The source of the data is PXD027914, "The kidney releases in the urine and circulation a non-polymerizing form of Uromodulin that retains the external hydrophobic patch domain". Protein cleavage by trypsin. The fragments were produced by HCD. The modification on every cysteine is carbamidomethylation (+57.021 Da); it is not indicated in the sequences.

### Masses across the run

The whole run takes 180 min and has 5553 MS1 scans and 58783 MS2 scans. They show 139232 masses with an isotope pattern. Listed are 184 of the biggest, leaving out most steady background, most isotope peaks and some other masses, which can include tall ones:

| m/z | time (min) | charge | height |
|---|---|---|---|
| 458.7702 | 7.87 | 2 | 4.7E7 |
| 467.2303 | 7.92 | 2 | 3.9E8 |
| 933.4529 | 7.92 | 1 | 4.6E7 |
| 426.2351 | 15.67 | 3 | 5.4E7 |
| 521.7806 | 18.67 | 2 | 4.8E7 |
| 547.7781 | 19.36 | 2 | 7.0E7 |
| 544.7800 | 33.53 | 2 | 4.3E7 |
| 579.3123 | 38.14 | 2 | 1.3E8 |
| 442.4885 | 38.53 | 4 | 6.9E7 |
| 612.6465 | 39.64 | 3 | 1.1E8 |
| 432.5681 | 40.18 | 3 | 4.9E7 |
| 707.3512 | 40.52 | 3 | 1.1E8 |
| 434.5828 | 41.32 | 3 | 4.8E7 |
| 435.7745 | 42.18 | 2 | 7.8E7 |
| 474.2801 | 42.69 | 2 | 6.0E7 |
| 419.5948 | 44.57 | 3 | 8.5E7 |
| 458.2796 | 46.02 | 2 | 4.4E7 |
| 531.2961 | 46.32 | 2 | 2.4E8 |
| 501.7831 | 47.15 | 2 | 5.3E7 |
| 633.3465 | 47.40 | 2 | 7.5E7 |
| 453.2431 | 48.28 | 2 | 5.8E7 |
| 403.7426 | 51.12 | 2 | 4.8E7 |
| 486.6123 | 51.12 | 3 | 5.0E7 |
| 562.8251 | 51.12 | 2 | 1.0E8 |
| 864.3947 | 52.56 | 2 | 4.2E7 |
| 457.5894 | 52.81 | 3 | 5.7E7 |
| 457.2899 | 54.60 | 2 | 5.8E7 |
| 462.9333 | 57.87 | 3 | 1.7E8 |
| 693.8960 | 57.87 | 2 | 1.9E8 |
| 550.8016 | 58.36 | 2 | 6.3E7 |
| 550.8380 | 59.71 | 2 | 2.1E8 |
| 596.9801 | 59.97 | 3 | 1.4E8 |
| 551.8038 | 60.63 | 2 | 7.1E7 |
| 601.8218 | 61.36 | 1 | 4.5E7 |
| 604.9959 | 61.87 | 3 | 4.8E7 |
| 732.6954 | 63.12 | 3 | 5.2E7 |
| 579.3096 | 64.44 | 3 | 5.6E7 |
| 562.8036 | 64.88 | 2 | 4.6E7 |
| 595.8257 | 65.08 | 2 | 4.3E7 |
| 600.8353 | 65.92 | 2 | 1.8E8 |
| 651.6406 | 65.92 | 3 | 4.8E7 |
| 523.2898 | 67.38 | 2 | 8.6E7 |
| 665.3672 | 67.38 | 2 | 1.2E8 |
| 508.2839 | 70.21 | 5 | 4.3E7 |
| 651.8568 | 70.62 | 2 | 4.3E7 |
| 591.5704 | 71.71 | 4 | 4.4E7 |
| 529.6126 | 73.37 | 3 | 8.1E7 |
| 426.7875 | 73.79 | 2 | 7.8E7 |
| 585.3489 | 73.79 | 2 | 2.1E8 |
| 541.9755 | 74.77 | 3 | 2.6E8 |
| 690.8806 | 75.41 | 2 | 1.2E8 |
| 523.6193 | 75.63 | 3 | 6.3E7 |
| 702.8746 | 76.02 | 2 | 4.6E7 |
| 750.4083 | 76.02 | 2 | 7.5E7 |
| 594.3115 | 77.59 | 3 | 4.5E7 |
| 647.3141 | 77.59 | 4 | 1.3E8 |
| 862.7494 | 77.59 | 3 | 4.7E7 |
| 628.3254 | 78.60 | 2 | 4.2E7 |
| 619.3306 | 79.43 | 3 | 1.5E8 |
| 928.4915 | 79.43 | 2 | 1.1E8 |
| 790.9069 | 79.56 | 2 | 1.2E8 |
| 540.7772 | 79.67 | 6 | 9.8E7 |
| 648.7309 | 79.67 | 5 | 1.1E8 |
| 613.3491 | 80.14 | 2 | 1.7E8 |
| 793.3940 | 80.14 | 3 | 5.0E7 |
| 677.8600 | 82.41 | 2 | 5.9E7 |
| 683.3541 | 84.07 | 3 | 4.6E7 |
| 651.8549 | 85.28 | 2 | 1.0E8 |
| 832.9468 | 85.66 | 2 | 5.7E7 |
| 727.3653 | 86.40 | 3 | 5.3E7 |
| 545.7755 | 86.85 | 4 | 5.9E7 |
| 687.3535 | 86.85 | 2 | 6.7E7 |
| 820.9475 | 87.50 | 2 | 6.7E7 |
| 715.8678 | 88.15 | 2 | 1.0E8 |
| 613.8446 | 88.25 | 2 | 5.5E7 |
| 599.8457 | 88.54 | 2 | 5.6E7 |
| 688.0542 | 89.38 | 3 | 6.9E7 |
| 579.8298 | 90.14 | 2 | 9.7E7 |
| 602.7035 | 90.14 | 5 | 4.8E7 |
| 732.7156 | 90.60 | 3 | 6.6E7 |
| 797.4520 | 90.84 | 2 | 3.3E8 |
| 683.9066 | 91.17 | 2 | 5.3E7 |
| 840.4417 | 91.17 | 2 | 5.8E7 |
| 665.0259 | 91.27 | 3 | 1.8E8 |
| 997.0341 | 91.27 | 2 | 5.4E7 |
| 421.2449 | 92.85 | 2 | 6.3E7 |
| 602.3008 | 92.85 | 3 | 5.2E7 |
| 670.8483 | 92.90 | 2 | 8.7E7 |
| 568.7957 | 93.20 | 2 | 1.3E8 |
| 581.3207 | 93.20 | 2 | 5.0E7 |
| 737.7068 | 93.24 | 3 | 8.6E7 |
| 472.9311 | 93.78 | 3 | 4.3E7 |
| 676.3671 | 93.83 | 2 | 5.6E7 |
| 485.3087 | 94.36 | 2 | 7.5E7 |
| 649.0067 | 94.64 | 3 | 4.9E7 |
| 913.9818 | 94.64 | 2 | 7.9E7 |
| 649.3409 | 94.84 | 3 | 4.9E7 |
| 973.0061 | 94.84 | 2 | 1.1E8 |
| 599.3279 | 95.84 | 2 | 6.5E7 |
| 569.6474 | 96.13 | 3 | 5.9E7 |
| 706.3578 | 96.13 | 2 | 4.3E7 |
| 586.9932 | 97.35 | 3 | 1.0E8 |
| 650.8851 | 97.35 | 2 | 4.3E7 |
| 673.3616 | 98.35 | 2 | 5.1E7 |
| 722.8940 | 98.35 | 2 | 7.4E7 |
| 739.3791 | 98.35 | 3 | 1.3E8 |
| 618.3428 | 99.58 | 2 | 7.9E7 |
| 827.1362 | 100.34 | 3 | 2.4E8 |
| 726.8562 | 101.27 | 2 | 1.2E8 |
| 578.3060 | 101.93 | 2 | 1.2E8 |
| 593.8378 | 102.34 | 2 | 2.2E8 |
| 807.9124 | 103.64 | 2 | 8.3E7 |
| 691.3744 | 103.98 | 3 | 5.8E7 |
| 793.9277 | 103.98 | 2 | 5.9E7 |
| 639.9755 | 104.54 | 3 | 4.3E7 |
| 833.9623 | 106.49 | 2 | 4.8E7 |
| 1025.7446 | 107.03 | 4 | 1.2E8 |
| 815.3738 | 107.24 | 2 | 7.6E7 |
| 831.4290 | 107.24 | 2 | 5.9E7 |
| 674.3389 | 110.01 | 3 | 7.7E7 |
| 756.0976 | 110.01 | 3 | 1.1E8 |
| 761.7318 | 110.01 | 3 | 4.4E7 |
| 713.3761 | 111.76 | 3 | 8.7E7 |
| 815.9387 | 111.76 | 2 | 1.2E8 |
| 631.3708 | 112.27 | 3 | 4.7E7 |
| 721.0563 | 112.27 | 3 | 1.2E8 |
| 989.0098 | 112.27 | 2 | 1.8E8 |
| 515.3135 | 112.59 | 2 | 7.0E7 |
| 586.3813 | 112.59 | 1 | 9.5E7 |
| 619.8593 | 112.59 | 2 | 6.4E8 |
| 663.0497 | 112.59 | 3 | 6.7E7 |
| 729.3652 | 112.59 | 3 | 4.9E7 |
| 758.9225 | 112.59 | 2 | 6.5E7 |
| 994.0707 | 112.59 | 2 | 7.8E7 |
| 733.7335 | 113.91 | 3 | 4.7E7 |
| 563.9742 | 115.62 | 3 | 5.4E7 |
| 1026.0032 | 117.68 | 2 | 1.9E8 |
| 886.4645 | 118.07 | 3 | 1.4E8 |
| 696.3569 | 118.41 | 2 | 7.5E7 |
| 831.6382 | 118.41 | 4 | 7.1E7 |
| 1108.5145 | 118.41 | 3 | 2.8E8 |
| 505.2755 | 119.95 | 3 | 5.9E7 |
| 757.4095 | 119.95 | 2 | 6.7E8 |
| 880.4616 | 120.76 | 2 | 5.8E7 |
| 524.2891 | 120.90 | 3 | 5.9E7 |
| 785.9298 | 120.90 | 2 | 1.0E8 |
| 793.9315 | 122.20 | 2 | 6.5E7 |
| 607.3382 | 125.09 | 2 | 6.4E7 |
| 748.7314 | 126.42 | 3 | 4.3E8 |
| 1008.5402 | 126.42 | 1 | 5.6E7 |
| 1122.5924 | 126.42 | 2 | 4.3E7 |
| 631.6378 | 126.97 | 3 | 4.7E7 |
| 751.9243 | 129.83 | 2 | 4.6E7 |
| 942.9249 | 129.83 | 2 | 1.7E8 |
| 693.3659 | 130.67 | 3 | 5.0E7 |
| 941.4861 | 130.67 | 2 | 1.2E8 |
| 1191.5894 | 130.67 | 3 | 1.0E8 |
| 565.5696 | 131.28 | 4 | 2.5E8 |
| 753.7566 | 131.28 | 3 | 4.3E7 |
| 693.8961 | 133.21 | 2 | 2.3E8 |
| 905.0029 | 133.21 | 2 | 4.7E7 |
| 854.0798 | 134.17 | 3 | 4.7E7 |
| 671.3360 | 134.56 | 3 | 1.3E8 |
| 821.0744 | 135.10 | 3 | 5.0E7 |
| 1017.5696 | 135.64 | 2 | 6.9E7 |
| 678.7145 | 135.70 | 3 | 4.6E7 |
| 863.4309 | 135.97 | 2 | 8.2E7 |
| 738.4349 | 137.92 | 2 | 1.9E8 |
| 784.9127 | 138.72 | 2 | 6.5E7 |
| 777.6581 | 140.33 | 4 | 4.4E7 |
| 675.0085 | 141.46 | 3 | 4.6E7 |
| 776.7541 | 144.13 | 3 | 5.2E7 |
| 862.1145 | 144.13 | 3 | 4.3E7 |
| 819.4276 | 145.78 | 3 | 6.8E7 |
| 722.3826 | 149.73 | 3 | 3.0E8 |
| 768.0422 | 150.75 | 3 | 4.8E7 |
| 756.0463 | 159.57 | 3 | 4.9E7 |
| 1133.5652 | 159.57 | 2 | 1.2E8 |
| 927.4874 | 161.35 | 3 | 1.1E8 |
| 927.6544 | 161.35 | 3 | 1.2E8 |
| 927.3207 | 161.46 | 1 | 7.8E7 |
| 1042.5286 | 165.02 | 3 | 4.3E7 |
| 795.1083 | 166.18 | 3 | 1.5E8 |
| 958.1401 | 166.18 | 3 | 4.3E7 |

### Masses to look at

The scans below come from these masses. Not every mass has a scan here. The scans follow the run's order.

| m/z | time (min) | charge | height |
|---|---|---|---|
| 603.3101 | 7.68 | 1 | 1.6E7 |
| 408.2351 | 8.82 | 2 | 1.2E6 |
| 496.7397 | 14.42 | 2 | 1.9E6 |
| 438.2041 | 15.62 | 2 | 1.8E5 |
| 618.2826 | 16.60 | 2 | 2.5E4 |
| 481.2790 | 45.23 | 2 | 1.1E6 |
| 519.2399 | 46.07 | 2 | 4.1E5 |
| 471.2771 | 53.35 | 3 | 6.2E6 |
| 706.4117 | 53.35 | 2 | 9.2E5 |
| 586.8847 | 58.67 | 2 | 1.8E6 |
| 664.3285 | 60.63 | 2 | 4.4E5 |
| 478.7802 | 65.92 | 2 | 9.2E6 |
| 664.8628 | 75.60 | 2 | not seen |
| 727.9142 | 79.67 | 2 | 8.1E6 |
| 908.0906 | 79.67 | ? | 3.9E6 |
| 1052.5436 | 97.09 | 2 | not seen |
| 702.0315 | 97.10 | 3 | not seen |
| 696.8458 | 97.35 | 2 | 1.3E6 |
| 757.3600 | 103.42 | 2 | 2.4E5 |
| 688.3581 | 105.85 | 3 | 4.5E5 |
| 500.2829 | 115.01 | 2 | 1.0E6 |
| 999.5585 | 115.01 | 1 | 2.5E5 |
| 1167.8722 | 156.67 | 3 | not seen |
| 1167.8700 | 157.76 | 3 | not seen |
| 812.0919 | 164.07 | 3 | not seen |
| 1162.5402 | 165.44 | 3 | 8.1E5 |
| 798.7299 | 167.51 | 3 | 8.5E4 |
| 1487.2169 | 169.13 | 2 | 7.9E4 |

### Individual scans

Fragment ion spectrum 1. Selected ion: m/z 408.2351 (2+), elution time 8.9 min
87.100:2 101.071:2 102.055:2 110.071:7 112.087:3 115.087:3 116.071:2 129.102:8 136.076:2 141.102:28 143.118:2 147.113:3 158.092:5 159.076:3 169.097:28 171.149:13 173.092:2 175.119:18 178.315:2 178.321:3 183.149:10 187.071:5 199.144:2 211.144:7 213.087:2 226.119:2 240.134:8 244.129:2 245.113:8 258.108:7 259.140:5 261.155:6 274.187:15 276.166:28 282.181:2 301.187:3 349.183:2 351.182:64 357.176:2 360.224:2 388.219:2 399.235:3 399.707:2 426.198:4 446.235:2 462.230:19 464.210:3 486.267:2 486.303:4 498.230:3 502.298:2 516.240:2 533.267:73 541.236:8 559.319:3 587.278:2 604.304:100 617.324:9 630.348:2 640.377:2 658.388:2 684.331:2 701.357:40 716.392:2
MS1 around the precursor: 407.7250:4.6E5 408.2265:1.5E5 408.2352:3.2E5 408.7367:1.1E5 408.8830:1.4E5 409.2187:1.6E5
Annotated peaks: 129.102 y1-H2O, 147.113 y1, 171.149 a2, 199.144 b2, 244.129 y2-NH3, 261.155 y2, 360.224 y3, 502.298 y5, 617.324 y6, 716.392 y7
Putative peptide: VVDAAVNK (85%); or other (15%)
Likely co-fragmented peptide: IPAAGETR, 2+, precursor 407.72. Ions: 175.119 y1, 211.144 b2, 276.166 y2, 282.181 b3, 462.230 y4, 533.267 y5, 604.304 y6, 701.357 y7

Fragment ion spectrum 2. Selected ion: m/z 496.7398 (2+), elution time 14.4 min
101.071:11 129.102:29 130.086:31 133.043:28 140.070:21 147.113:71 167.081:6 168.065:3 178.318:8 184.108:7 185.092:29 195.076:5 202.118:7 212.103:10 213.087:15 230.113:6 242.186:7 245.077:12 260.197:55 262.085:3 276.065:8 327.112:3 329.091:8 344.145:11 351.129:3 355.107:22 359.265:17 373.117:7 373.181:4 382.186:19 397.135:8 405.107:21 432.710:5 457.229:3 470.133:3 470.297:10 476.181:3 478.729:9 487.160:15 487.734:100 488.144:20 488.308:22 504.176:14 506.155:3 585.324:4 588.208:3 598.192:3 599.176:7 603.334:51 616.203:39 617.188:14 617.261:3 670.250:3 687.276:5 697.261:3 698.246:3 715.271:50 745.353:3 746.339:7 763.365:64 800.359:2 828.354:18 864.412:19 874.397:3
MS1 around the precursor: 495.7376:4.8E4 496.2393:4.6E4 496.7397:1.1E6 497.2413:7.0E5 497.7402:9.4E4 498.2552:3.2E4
Annotated peaks: 101.071 a1, 129.102 y1-H2O, 130.086 y1-NH3, 133.043 C(cam) immonium, 147.113 y1, 202.118 a2, 212.103 b2-H2O, 213.087 b2-NH3, 230.113 b2, 242.186 y2-H2O, 245.077 internal DE, 260.197 y2, 262.085 internal TC, 276.065 internal CD, 344.145 internal DEV, 359.265 y3, 373.117 b3-NH3, 373.181 y6-H2O++, 382.186 y6++, 405.107 internal CDE, 432.710 y7++, 457.229 internal DEVL, 470.297 y4-H2O, 487.160 b4-H2O, 487.734 parent-H2O++, 488.144 b4-NH3, 488.308 y4, 504.176 internal CDEV, 506.155 internal TCDE, 585.324 y5-H2O, 603.334 y5, 616.203 b5-H2O, 617.188 b5-NH3, 715.271 b6-H2O, 745.353 y6-H2O, 746.339 y6-NH3, 763.365 y6, 828.354 b7-H2O, 864.412 y7
Putative peptide: QTCDEVLK (99%)

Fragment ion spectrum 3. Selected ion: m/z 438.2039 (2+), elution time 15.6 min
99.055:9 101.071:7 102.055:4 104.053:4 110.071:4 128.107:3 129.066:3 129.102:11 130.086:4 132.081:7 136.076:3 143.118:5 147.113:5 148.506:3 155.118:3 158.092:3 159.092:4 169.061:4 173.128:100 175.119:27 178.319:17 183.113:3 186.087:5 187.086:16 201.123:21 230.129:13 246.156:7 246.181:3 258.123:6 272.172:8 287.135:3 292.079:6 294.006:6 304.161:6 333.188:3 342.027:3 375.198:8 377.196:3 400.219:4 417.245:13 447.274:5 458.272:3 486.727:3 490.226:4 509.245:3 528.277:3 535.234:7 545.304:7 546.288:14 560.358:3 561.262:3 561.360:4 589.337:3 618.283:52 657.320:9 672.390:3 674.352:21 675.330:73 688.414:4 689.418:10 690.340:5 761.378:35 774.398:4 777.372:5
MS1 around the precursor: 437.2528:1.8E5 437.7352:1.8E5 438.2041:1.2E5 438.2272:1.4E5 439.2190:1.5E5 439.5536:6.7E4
Annotated peaks: 102.055 E immonium, 158.092 y1-NH3, 159.092 W immonium, 175.119 y1, 230.129 a2, 246.156 y2, 258.123 b2, 375.198 y3, 490.226 y4, 561.262 y5, 618.283 y6
Putative peptide: AWGADEAR (99%)

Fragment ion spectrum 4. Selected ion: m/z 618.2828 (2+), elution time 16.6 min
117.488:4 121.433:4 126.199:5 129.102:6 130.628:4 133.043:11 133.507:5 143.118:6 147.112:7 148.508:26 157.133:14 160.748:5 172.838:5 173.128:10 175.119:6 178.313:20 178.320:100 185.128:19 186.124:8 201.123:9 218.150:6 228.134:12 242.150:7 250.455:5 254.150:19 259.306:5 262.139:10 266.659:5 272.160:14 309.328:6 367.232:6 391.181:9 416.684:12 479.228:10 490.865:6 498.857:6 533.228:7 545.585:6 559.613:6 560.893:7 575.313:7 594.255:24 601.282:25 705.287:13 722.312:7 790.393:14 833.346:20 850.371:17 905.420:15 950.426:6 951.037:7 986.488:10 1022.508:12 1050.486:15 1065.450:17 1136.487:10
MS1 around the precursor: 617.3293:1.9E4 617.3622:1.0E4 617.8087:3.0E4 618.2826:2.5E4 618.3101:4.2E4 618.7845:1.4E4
Annotated peaks: 129.102 y1-H2O, 133.043 C(cam) immonium, 143.118 a2, 147.112 y1, 201.123 y2-NH3, 218.150 y2, 533.228 y9++, 790.393 y7, 905.420 y8, 1065.450 y9, 1136.487 y10
Putative peptide: VACDSEQDLAK (90%)

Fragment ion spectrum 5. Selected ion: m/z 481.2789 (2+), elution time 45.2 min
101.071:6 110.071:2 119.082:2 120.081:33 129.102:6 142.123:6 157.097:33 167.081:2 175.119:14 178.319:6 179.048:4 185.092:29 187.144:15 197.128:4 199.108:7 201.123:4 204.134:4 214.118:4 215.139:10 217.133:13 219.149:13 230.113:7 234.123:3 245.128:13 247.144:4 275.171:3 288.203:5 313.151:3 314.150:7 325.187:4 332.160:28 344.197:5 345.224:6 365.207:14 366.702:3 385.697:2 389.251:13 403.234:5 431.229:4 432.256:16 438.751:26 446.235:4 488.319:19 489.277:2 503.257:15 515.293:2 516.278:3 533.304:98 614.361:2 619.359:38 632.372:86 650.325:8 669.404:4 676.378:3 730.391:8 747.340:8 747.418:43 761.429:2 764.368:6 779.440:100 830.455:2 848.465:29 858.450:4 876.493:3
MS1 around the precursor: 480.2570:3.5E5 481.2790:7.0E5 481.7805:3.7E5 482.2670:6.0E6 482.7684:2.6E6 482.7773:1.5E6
Annotated peaks: 101.071 Q immonium, 175.119 y1, 187.144 a2, 197.128 b2-H2O, 215.139 b2, 288.203 y2, 325.187 b3-H2O, 365.207 y6-H2O++, 389.251 y3, 488.319 y4, 619.359 y5, 730.391 y6-NH3, 747.418 y6, 830.455 y7-H2O, 848.465 y7
Putative peptide: ITQMVTLR (99%)
Likely co-fragmented peptide: SPFVTSGLR, 2+, precursor 482.27. Ions: 185.092 b2, 332.160 b3, 345.224 y3, 431.229 b4, 432.256 y4, 533.304 y5, 632.372 y6, 779.440 y7, 876.493 y8

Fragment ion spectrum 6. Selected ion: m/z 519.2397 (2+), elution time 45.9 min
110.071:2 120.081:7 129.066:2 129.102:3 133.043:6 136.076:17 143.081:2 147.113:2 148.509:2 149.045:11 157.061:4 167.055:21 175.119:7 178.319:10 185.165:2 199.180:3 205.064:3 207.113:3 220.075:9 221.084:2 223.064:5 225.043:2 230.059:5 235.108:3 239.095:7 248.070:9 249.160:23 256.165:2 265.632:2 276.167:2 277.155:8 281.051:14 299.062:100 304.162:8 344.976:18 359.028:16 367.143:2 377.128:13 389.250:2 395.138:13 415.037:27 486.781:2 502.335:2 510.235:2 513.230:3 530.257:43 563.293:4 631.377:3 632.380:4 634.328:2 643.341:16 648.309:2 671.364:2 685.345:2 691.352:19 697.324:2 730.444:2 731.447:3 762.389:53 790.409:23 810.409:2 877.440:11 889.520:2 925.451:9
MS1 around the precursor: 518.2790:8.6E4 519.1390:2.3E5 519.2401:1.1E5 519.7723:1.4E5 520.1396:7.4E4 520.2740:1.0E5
Annotated peaks: 120.081 F immonium, 133.043 a1, 175.119 y1, 220.075 a2, 230.059 b2-H2O, 248.070 b2, 265.632 y4++, 304.162 y2, 367.143 a3, 377.128 b3-H2O, 395.138 b3, 510.235 parent-H2O++, 513.230 y4-NH3, 530.257 y4, 643.341 y5, 790.409 y6, 877.440 y7
Putative peptide: CSFLPEER (99%)
Likely co-fragmented peptide: LYAGATWTR, 2+, precursor 519.77. Ions: 276.167 y2, 277.155 b2, 563.293 y4, 634.328 y5, 691.352 y6, 762.389 y7, 925.451 y8

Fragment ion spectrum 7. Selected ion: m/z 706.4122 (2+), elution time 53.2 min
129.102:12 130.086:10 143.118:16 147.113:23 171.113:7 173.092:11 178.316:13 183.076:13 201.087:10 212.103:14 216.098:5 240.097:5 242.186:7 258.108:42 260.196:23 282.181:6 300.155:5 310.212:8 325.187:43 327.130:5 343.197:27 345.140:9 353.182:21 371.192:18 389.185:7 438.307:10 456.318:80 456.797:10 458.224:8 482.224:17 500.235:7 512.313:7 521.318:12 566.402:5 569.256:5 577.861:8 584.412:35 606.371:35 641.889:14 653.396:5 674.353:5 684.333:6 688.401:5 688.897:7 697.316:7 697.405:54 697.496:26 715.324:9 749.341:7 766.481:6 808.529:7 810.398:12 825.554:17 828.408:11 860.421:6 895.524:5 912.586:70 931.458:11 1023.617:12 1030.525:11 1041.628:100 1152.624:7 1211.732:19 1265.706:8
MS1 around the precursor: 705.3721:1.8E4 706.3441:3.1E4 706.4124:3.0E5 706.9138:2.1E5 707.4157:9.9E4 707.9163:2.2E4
Annotated peaks: 129.102 y1-H2O, 130.086 y1-NH3, 143.118 internal GI-CO, 147.113 y1, 171.113 internal GI, 173.092 a2, 183.076 b2-H2O, 201.087 b2, 216.098 internal SQ, 240.097 b3-H2O, 242.186 y2-H2O, 258.108 b3, 260.196 y2, 300.155 internal GIE, 310.212 internal PVL, 327.130 internal ESQ-H2O, 343.197 a4, 345.140 internal ESQ, 353.182 b4-H2O, 371.192 b4, 438.307 y4-H2O, 456.318 y4, 456.797 y8++, 458.224 internal IESQ, 482.224 b5-H2O, 500.235 b5, 512.313 y9-H2O++, 521.318 y9++, 569.256 b6-H2O, 577.861 y10++, 584.412 y5, 606.371 y11++, 641.889 y12++, 697.316 b7-H2O, 697.405 parent-H2O++, 697.496 y6, 715.324 b7, 808.529 y7-NH3, 810.398 b8-H2O, 825.554 y7, 828.408 b8, 912.586 y8, 1023.617 y9-H2O, 1041.628 y9, 1152.624 b11, 1211.732 y11, 1265.706 b12
Putative peptide: EAGIESQIKPVLK (99%)
Likely co-fragmented peptide: APLVVAADGANSAVR, 2+, precursor 705.89. Ions: 282.181 b3, 674.353 y7, 860.421 y9, 931.458 y10, 1030.525 y11

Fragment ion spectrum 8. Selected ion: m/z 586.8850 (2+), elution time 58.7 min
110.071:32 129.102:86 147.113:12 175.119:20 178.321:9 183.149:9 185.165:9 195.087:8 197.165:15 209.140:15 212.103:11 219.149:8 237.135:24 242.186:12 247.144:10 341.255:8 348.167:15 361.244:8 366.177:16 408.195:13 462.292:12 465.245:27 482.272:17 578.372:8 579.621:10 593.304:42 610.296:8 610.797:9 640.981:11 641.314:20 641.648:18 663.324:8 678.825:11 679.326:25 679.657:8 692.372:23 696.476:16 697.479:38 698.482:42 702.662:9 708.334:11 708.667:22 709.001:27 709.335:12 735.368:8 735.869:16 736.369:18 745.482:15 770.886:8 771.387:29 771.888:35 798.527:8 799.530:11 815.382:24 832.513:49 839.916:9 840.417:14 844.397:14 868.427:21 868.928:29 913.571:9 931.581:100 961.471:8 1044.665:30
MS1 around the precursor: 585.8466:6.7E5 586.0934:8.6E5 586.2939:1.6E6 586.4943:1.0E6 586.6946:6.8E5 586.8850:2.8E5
Annotated peaks: 129.102 y1-H2O, 147.113 y1, 242.186 b2, 341.255 b3, 361.244 y3, 462.292 y4, 578.372 parent-NH3++, 745.482 y7, 832.513 y8, 913.571 b9, 931.581 y9, 1044.665 y10
Putative peptide: KIVSGILTTLK (99%)
Likely co-fragmented peptide: HVEVQVLSDGQGHAIHLGDRDCSLQR, 5+, precursor 586.09. Ions: 175.119 y1, 237.135 b2, 366.177 b3, 465.245 b4, 593.304 b5, 663.324 y5, 692.372 b6

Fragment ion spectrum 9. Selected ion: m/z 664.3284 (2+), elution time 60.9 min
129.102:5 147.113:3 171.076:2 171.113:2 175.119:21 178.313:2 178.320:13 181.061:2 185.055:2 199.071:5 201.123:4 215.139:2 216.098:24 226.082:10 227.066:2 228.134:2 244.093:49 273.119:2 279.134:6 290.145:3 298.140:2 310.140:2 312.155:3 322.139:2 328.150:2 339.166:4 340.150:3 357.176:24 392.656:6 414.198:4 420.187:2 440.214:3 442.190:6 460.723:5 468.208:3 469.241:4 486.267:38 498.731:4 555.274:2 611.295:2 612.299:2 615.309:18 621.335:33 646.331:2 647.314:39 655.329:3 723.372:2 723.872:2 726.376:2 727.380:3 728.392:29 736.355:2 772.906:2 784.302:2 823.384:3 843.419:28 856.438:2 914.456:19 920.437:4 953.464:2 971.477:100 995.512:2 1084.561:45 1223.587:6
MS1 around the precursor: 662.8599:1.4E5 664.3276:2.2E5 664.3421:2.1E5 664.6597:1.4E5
Annotated peaks: 171.113 internal LG, 175.119 y1, 216.098 a2, 226.082 b2-H2O, 227.066 b2-NH3, 244.093 b2, 273.119 y2-NH3, 290.145 y2, 312.155 internal PVD, 339.166 b3-H2O, 340.150 b3-NH3, 357.176 b3, 414.198 b4, 468.208 b5-NH3, 469.241 y4-NH3, 486.267 y4, 615.309 y5, 728.392 y6, 843.419 y7, 914.456 y8, 953.464 y9-H2O, 971.477 y9, 1084.561 y10
Putative peptide: NELGADLEPVDR (99%)

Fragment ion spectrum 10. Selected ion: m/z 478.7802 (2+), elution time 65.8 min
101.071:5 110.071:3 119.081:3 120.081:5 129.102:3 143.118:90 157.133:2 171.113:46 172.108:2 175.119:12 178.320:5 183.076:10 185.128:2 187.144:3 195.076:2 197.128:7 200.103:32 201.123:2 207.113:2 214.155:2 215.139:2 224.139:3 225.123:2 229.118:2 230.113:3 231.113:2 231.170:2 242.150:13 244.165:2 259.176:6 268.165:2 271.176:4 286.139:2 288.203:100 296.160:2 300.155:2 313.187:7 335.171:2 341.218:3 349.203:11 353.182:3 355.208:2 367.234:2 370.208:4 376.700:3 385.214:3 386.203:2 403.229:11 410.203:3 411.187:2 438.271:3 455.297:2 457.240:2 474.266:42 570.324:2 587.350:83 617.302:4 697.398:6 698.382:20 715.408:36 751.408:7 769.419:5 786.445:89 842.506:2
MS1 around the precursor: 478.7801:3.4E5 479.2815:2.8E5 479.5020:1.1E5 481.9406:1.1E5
Annotated peaks: 101.071 Q immonium, 143.118 a2, 157.133 internal IA-CO, 171.113 b2, 172.108 internal AQ-CO, 175.119 y1, 185.128 internal IA, 200.103 internal AQ, 201.123 internal DL-CO, 214.155 a3, 224.139 b3-H2O, 229.118 internal DL, 242.150 b3, 271.176 y2-NH3, 288.203 y2, 300.155 internal LAD, 313.187 internal IAQ, 349.203 y6-H2O++, 353.182 b4-NH3, 370.208 b4, 386.203 y3-NH3, 403.229 y3, 457.240 y4-NH3, 474.266 y4, 570.324 y5-NH3, 587.350 y5, 697.398 y6-H2O, 698.382 y6-NH3, 715.408 y6, 769.419 y7-NH3, 786.445 y7
Putative peptide: GIAQLADLR (99%)

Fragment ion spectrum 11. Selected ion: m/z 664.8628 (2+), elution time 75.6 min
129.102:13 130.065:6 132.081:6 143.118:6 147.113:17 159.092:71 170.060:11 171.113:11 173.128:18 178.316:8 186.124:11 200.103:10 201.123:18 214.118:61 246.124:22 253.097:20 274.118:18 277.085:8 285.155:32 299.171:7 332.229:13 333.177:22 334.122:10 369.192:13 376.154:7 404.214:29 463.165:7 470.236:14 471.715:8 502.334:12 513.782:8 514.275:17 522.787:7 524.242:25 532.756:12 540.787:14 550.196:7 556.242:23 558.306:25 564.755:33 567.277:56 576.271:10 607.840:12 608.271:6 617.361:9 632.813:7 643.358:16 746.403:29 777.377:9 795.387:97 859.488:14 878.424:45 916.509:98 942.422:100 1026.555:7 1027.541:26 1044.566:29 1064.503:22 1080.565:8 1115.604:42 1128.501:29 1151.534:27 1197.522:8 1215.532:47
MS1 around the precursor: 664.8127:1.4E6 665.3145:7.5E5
Annotated peaks: 129.102 y1-H2O, 147.113 y1, 186.124 a2, 214.118 b2, 285.155 b3, 299.171 internal VAQ, 332.229 y3, 470.236 b5, 502.334 y5, 513.782 y10-H2O++, 514.275 y10-NH3++, 522.787 y10++, 558.306 y11++, 607.840 y12++, 617.361 y6, 746.403 y7, 859.488 y8, 916.509 y9, 1026.555 y10-H2O, 1027.541 y10-NH3, 1044.566 y10, 1115.604 y11
Putative peptide: [Carbamyl]-AVAQGIEDAVGKK (80%); or other (20%)

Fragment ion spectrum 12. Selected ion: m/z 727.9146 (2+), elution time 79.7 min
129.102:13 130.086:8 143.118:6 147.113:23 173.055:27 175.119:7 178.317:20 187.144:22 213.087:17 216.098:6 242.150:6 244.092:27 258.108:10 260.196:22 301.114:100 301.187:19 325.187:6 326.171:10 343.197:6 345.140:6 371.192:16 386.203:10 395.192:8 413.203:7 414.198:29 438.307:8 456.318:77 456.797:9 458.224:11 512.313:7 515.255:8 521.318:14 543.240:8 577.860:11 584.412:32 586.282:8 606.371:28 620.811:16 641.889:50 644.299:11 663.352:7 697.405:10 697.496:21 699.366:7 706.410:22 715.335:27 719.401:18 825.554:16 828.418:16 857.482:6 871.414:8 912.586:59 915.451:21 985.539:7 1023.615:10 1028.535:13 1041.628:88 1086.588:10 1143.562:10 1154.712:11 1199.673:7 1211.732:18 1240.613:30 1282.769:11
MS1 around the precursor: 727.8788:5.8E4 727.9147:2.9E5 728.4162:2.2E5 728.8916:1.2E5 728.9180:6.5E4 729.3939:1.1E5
Against scan 7, the neutral mass is about 43.00 Da heavier. Shared peaks include that scan's y8, y8++, y9, y9++, y10++, y11, y11++ and y12++. Shifted by that mass: that scan's b2 to 244.092, b3 to 301.114, b4 to 414.198, b5 to 543.240, b8 to 871.414.
Annotated peaks: 129.102 y1-H2O, 130.086 y1-NH3, 147.113 y1, 173.055 b1, 216.098 a2, 242.150 internal QI, 244.092 b2, 260.196 y2, 301.114 b3, 345.140 internal ESQ, 371.192 internal AGIE, 386.203 a4, 414.198 b4, 438.307 y4-H2O, 456.318 y4, 456.797 y8++, 458.224 internal IESQ, 512.313 y9-H2O++, 521.318 y9++, 543.240 b5, 577.860 y10++, 584.412 y5, 606.371 y11++, 641.889 y12++, 697.496 y6, 719.401 parent-NH3++, 825.554 y7, 871.414 b8, 912.586 y8, 1023.615 y9-H2O, 1041.628 y9, 1154.712 y10, 1211.732 y11, 1282.769 y12
Putative peptide: [Carbamyl]-EAGIESQIKPVLK (90%)

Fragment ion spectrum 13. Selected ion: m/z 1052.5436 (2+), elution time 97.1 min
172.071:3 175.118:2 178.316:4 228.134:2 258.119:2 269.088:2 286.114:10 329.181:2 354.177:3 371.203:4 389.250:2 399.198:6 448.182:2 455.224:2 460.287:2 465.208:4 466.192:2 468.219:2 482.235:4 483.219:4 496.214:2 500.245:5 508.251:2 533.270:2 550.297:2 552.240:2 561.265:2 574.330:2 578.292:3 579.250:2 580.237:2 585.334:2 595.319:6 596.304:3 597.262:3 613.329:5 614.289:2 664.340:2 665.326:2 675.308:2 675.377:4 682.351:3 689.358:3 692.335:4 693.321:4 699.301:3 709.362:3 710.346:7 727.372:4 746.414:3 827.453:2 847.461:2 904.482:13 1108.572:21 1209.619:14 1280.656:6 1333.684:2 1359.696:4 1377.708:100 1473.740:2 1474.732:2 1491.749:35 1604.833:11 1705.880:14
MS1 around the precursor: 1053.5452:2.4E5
Annotated peaks: 172.071 b2, 175.118 y1, 228.134 internal NI, 258.119 a3, 269.088 b3-NH3, 286.114 b3, 329.181 internal NIT, 371.203 a4, 389.250 y3, 399.198 b4, 460.287 y4, 482.235 b5-H2O, 483.219 b5-NH3, 500.245 b5, 574.330 y5, 585.334 a6, 595.319 b6-H2O, 596.304 b6-NH3, 613.329 b6, 675.377 y6, 689.358 y14++, 709.362 b7-H2O, 710.346 b7-NH3, 727.372 b7, 746.414 y7, 847.461 y8, 904.482 y9, 1108.572 y11, 1209.619 y12, 1280.656 y13, 1359.696 y14-H2O, 1377.708 y14, 1473.740 y15-H2O, 1474.732 y15-NH3, 1491.749 y15, 1604.833 y16, 1705.880 y17
Putative peptide: GNNITLNPATGFGTATNATLR (99%)

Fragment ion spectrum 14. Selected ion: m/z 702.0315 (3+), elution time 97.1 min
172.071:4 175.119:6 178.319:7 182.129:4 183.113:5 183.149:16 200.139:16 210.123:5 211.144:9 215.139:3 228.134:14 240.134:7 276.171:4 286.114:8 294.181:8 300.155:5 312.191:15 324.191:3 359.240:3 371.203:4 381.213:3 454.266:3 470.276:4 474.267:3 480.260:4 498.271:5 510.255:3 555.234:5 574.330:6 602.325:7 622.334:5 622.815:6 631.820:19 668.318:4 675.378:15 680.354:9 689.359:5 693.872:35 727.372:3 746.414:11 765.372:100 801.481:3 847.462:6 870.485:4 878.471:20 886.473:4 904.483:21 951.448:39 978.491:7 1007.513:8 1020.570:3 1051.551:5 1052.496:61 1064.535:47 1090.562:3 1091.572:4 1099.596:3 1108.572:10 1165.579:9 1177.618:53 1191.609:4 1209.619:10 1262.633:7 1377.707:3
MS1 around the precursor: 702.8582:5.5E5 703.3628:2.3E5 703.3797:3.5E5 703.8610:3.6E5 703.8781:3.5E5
Same neutral mass as scan 13, in a different charge state and at about the same time. Recurring here: scan 13's y6, y7, y8, y9, y11, y12, y14 and y14++.
Annotated peaks: 172.071 b2, 175.119 y1, 286.114 b3, 574.330 y5, 675.378 y6, 680.354 y14-H2O++, 689.359 y14++, 727.372 b7, 746.414 y7, 847.462 y8, 886.473 y9-H2O, 904.483 y9, 978.491 b10-H2O, 1051.551 y10, 1090.562 y11-H2O, 1091.572 y11-H2O isotope, 1108.572 y11, 1191.609 y12-H2O, 1209.619 y12, 1377.707 y14
Putative peptide: GNNITLNPATGFGTATNATLR (99%)
Likely co-fragmented peptide: AAPITWPIGCYR, 2+, precursor 702.86. Ions: 240.134 b3, 454.266 b5, 555.234 y4, 668.318 y5, 765.372 y6, 951.448 y7, 1052.496 y8, 1165.579 y9, 1262.633 y10

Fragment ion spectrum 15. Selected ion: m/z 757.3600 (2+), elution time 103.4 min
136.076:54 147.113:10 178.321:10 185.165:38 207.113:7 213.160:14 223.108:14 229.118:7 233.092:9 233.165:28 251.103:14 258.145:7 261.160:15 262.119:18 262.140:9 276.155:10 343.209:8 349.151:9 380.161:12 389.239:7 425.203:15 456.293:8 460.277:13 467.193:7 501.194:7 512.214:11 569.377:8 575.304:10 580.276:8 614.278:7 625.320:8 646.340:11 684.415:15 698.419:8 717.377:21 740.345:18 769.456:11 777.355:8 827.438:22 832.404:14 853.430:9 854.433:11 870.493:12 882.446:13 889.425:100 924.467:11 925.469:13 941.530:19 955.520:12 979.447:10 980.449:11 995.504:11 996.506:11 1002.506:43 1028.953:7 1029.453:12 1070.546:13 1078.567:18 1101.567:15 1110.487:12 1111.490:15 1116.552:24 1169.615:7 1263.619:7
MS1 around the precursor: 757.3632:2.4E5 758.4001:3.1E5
Annotated peaks: 136.076 Y immonium, 147.113 y1, 223.108 a2, 233.092 b2-H2O, 251.103 b2, 258.145 y2-H2O, 262.119 internal FN, 276.155 y2, 349.151 internal SFN, 380.161 b3-H2O, 389.239 y3, 460.277 y4, 512.214 b4, 575.304 y5, 646.340 y6, 717.377 y7, 832.404 y8, 889.425 y9, 1002.506 y10, 1116.552 y11, 1263.619 y12
Putative peptide: YSFNLGDAADAIEK (99%)

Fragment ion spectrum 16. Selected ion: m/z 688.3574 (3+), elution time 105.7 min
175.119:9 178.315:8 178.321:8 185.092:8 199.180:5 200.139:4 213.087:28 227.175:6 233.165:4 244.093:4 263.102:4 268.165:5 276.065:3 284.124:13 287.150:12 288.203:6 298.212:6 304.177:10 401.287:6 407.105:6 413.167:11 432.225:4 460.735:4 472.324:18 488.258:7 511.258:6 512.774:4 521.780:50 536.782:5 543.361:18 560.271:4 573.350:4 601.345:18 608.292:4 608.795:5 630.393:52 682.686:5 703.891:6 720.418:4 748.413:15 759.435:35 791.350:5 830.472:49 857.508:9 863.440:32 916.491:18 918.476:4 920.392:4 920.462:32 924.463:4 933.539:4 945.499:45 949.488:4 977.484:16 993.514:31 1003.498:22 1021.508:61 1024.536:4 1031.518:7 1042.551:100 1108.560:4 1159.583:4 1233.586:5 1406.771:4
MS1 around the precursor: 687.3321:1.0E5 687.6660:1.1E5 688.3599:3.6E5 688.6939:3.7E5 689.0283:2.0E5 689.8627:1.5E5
Annotated peaks: 175.119 y1, 185.092 internal PS, 199.180 internal IL-CO, 213.087 internal PD, 227.175 internal IL, 263.102 internal FD, 284.124 internal PDA, 287.150 b2-NH3, 288.203 y2, 298.212 internal AIL, 304.177 b2, 401.287 y3, 413.167 internal PDAE, 432.225 b7++, 460.735 b8++, 472.324 y4, 488.258 b4, 511.258 b9++, 512.774 y10-H2O++, 521.780 y10++, 543.361 y5, 560.271 internal PSLFD, 573.350 a5, 601.345 b5, 608.292 b11-H2O++, 608.795 b11-H2O++ isotope, 630.393 y6, 682.686 parent-NH3+++, 720.418 a6, 748.413 b6, 759.435 y7, 830.472 y8, 863.440 b7, 920.462 b8, 945.499 y9, 949.488 y18-H2O++, 993.514 a9, 1003.498 b9-H2O, 1021.508 b9, 1024.536 y10-H2O, 1042.551 y10, 1233.586 b11
Putative peptide: FRPSLFDGTPDAESAAILR (99%)

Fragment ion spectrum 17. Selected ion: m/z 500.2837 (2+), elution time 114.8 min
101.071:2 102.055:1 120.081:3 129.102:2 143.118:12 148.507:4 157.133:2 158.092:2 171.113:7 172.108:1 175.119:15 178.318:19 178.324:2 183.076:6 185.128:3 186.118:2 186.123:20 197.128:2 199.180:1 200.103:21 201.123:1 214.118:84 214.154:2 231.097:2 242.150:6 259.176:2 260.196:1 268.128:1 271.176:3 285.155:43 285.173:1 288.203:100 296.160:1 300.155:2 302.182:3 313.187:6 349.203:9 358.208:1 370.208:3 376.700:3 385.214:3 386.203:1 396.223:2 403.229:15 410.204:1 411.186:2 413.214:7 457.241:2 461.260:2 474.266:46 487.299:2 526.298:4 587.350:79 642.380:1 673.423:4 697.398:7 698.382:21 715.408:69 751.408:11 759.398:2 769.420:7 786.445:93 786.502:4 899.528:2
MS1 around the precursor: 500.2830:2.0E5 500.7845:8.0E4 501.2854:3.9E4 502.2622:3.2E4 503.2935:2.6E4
Compared with scan 10, the neutral mass is about 43.01 Da heavier. Recurring here: scan 10's y1, y2, y3, y4, y5, y6 and y7. Shifted by that mass: scan 10's b2 to 214.118, b3 to 285.155, b4 to 413.214.
Annotated peaks: 101.071 Q immonium, 157.133 internal IA-CO, 158.092 y1-NH3, 172.108 internal AQ-CO, 175.119 y1, 185.128 internal IA, 186.123 a2, 200.103 internal AQ, 214.118 b2, 214.154 internal QL-CO, 242.150 internal QL, 271.176 y2-NH3, 285.155 b3, 285.173 y5-H2O++, 288.203 y2, 300.155 internal LAD, 313.187 internal IAQ, 349.203 y6-H2O++, 358.208 y6++, 386.203 y3-NH3, 403.229 y3, 413.214 b4, 457.241 y4-NH3, 474.266 y4, 526.298 b5, 587.350 y5, 697.398 y6-H2O, 698.382 y6-NH3, 715.408 y6, 769.420 y7-NH3, 786.445 y7, 899.528 y8
Putative peptide: [Carbamyl]-GIAQLADLR (90%)

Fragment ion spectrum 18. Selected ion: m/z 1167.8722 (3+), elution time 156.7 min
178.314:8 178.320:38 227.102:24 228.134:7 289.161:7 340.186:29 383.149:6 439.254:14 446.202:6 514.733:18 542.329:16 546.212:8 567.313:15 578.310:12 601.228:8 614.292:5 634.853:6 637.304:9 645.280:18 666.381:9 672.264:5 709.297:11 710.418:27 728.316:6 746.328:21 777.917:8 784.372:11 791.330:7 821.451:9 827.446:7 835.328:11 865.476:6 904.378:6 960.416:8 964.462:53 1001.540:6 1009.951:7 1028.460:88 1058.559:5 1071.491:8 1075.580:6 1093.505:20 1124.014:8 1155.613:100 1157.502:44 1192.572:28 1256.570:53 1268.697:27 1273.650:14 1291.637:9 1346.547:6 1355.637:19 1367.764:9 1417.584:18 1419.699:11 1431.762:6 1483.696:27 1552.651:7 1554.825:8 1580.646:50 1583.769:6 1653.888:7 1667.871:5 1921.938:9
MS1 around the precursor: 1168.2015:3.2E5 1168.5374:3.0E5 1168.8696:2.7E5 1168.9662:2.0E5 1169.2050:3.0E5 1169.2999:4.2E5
Annotated peaks: 227.102 internal PE, 228.134 internal VQ, 289.161 y3, 340.186 internal PEL, 383.149 b3, 439.254 internal PELV, 514.733 y9++, 546.212 b4, 567.313 internal PELVQ, 601.228 internal PDLCD, 637.304 y6, 645.280 b5, 666.381 internal PELVQV, 672.264 internal PDLCDA, 709.297 b12++, 728.316 b6-H2O, 746.328 b6, 784.372 y7, 960.416 b16++, 964.462 y9-CH4SO, 1009.951 b17++, 1028.460 y9, 1071.491 b9, 1093.505 y10-CH4SO, 1157.502 y10, 1192.572 y11-CH4SO, 1256.570 y11, 1291.637 y12-CH4SO, 1346.547 b11, 1355.637 y12, 1417.584 b12, 1419.699 y13-CH4SO, 1483.696 y13, 1552.651 a13, 1580.646 b13, 1921.938 y17
Putative peptide: MNHYVTPDLCDAYPELVQVVEPM[Oxidation]FSNFGGR (99%)

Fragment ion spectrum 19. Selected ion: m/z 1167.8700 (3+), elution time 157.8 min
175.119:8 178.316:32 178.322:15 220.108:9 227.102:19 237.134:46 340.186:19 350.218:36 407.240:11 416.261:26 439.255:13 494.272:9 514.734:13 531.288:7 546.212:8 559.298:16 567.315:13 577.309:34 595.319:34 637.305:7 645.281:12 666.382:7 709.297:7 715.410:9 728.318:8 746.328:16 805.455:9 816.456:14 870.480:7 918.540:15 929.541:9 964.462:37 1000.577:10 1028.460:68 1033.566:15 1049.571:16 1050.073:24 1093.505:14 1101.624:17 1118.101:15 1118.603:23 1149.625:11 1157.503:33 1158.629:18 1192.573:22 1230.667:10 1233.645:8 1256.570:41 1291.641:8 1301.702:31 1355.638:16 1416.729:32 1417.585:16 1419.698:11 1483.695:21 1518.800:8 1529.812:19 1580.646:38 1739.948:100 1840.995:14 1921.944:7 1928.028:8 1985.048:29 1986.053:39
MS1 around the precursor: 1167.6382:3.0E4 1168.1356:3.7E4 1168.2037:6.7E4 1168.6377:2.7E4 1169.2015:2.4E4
The same precursor as scan 18. Recurring here: scan 18's y6, y9, y9++, y10, y11, y12, y13 and y17.
Annotated peaks: 175.119 y1, 340.186 internal PEL, 439.255 internal PELV, 514.734 y9++, 546.212 b4, 567.315 internal PELVQ, 637.305 y6, 645.281 b5, 666.382 internal PELVQV, 709.297 b12++, 728.318 b6-H2O, 746.328 b6, 964.462 y9-CH4SO, 1028.460 y9, 1093.505 y10-CH4SO, 1157.503 y10, 1192.573 y11-CH4SO, 1256.570 y11, 1291.641 y12-CH4SO, 1355.638 y12, 1417.585 b12, 1419.698 y13-CH4SO, 1483.695 y13, 1580.646 b13, 1921.944 y17
Putative peptide: MNHYVTPDLCDAYPELVQVVEPM[Oxidation]FSNFGGR (90%)
Likely co-fragmented peptide: VHIGSTPLLDAETALTALDAAVR, 2+, precursor 1167.64. Ions: 237.134 b2, 350.218 b3, 407.240 b4, 416.261 y4, 494.272 b5, 531.288 y5, 595.319 b6, 715.410 y7, 805.455 b8, 816.456 y8, 918.540 b9, 929.541 y9, 1000.577 y10, 1033.566 b10, 1101.624 y11, 1230.667 y12, 1233.645 b12, 1301.702 y13, 1416.729 y14, 1529.812 y15, 1739.948 y17, 1840.995 y18, 1928.028 y19, 1985.048 y20

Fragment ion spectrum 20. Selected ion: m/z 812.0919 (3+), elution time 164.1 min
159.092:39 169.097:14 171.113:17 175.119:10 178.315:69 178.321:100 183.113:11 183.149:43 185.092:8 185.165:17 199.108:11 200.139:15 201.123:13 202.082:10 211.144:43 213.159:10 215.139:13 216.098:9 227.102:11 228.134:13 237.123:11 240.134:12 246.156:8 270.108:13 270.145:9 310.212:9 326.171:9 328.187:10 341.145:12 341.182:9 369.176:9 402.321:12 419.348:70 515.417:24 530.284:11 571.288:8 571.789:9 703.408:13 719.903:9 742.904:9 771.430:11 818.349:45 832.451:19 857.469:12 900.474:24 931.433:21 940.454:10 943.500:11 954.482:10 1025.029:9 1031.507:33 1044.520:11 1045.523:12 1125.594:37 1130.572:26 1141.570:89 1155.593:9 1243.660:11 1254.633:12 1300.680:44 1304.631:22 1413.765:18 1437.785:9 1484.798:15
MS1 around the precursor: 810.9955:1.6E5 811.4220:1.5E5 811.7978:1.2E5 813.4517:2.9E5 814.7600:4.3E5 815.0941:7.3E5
Annotated peaks: 171.113 b2, 175.119 y1, 246.156 y2, 369.176 b4-NH3, 530.284 y4, 742.904 y13++, 771.430 y6, 900.474 y7, 943.500 y17++, 1025.029 y18++, 1031.507 y8, 1130.572 y9, 1243.660 y10, 1300.680 y11, 1413.765 y12, 1484.798 y13
Putative peptide: LGTNYSSNLAIGLVMEQIFHAR (99%)

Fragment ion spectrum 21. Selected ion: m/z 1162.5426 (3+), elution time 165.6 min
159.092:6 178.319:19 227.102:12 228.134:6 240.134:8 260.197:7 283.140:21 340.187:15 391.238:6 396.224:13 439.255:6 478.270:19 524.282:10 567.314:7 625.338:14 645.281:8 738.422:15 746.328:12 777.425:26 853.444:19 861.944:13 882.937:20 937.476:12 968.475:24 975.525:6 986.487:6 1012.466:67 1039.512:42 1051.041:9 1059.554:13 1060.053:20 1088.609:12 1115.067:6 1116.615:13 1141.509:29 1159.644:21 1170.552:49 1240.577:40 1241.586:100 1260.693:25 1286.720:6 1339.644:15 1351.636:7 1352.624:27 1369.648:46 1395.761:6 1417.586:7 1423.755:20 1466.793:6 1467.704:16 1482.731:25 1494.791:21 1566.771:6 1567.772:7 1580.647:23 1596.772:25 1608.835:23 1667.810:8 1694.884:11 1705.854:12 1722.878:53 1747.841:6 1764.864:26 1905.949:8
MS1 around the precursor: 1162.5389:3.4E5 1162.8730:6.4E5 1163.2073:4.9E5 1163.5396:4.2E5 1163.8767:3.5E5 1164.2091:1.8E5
Against scan 19, the neutral mass is about 15.98 Da lighter. The peaks in common include that scan's b5, b6, b12 and b13. Moved by the same mass: scan 19's y9 to 1012.466, y10 to 1141.509, y11 to 1240.577, y12 to 1339.644, y13 to 1467.704.
Annotated peaks: 340.187 internal PEL, 439.255 internal PELV, 567.314 internal PELVQ, 645.281 b5, 746.328 b6, 1012.466 y9, 1141.509 y10, 1240.577 y11, 1339.644 y12, 1417.586 b12, 1467.704 y13, 1566.771 y14, 1567.772 y14 isotope, 1580.647 b13, 1905.949 y17
Putative peptide: MNHYVTPDLCDAYPELVQVVEPMFSNFGGR (90%)

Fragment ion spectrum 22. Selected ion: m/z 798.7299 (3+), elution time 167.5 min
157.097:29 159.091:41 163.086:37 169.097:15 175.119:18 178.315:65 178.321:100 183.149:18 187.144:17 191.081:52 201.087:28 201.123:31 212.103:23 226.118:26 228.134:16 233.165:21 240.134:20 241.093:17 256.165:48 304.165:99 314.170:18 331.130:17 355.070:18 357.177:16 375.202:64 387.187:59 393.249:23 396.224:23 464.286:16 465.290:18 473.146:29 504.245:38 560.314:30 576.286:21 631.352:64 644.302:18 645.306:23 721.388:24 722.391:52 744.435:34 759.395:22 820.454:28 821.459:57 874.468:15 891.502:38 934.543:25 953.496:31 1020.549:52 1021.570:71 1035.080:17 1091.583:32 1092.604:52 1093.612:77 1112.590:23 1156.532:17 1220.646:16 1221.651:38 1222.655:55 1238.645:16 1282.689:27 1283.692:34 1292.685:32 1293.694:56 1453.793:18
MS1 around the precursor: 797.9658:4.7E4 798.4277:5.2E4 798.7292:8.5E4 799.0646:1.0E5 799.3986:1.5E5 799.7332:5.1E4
Annotated peaks: 175.119 y1, 560.314 y5, 631.352 y6, 744.435 y7, 891.502 y8, 1020.549 y9, 1091.583 y10, 1156.532 b12, 1220.646 y11-H2O, 1238.645 y11
Putative peptide: EGADLGSMPVAQFAEFLAQAVSR (90%)

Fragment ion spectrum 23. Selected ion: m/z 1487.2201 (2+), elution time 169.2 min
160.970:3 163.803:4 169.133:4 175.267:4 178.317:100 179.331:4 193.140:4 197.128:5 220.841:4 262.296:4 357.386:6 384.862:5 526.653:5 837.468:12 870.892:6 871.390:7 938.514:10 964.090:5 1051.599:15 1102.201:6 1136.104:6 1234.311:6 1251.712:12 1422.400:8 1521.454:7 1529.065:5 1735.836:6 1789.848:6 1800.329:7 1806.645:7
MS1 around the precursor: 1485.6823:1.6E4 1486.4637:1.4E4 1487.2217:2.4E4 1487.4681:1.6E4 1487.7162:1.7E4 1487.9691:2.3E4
Annotated peaks: -
Putative peptide: no confident match

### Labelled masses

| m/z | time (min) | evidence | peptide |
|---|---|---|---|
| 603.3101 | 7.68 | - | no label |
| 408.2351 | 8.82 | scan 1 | VVDAAVNK |
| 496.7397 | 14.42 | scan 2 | QTCDEVLK |
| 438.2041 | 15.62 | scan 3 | AWGADEAR |
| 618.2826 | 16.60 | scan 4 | VACDSEQDLAK |
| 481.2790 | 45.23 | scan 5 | ITQMVTLR |
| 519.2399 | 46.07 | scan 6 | CSFLPEER |
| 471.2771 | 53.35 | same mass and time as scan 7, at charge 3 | EAGIESQIKPVLK |
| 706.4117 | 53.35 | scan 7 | EAGIESQIKPVLK |
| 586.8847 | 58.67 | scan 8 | KIVSGILTTLK |
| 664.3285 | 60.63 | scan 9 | NELGADLEPVDR |
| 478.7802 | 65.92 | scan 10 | GIAQLADLR |
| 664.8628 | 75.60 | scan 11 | [Carbamyl]-AVAQGIEDAVGKK (uncertain) |
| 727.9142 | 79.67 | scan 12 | [Carbamyl]-EAGIESQIKPVLK |
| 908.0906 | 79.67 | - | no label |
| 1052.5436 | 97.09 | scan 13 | GNNITLNPATGFGTATNATLR |
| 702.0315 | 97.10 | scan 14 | GNNITLNPATGFGTATNATLR |
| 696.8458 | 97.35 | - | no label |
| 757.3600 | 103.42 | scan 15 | YSFNLGDAADAIEK |
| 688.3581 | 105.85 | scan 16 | FRPSLFDGTPDAESAAILR |
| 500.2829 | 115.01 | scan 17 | [Carbamyl]-GIAQLADLR |
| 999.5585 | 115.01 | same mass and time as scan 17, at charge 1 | [Carbamyl]-GIAQLADLR |
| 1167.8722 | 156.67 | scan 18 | MNHYVTPDLCDAYPELVQVVEPM[Oxidation]FSNFGGR |
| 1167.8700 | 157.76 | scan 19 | MNHYVTPDLCDAYPELVQVVEPM[Oxidation]FSNFGGR |
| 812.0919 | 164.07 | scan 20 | LGTNYSSNLAIGLVMEQIFHAR |
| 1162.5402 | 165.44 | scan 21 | MNHYVTPDLCDAYPELVQVVEPMFSNFGGR |
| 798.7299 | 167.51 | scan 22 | EGADLGSMPVAQFAEFLAQAVSR |
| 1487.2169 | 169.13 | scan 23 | no label |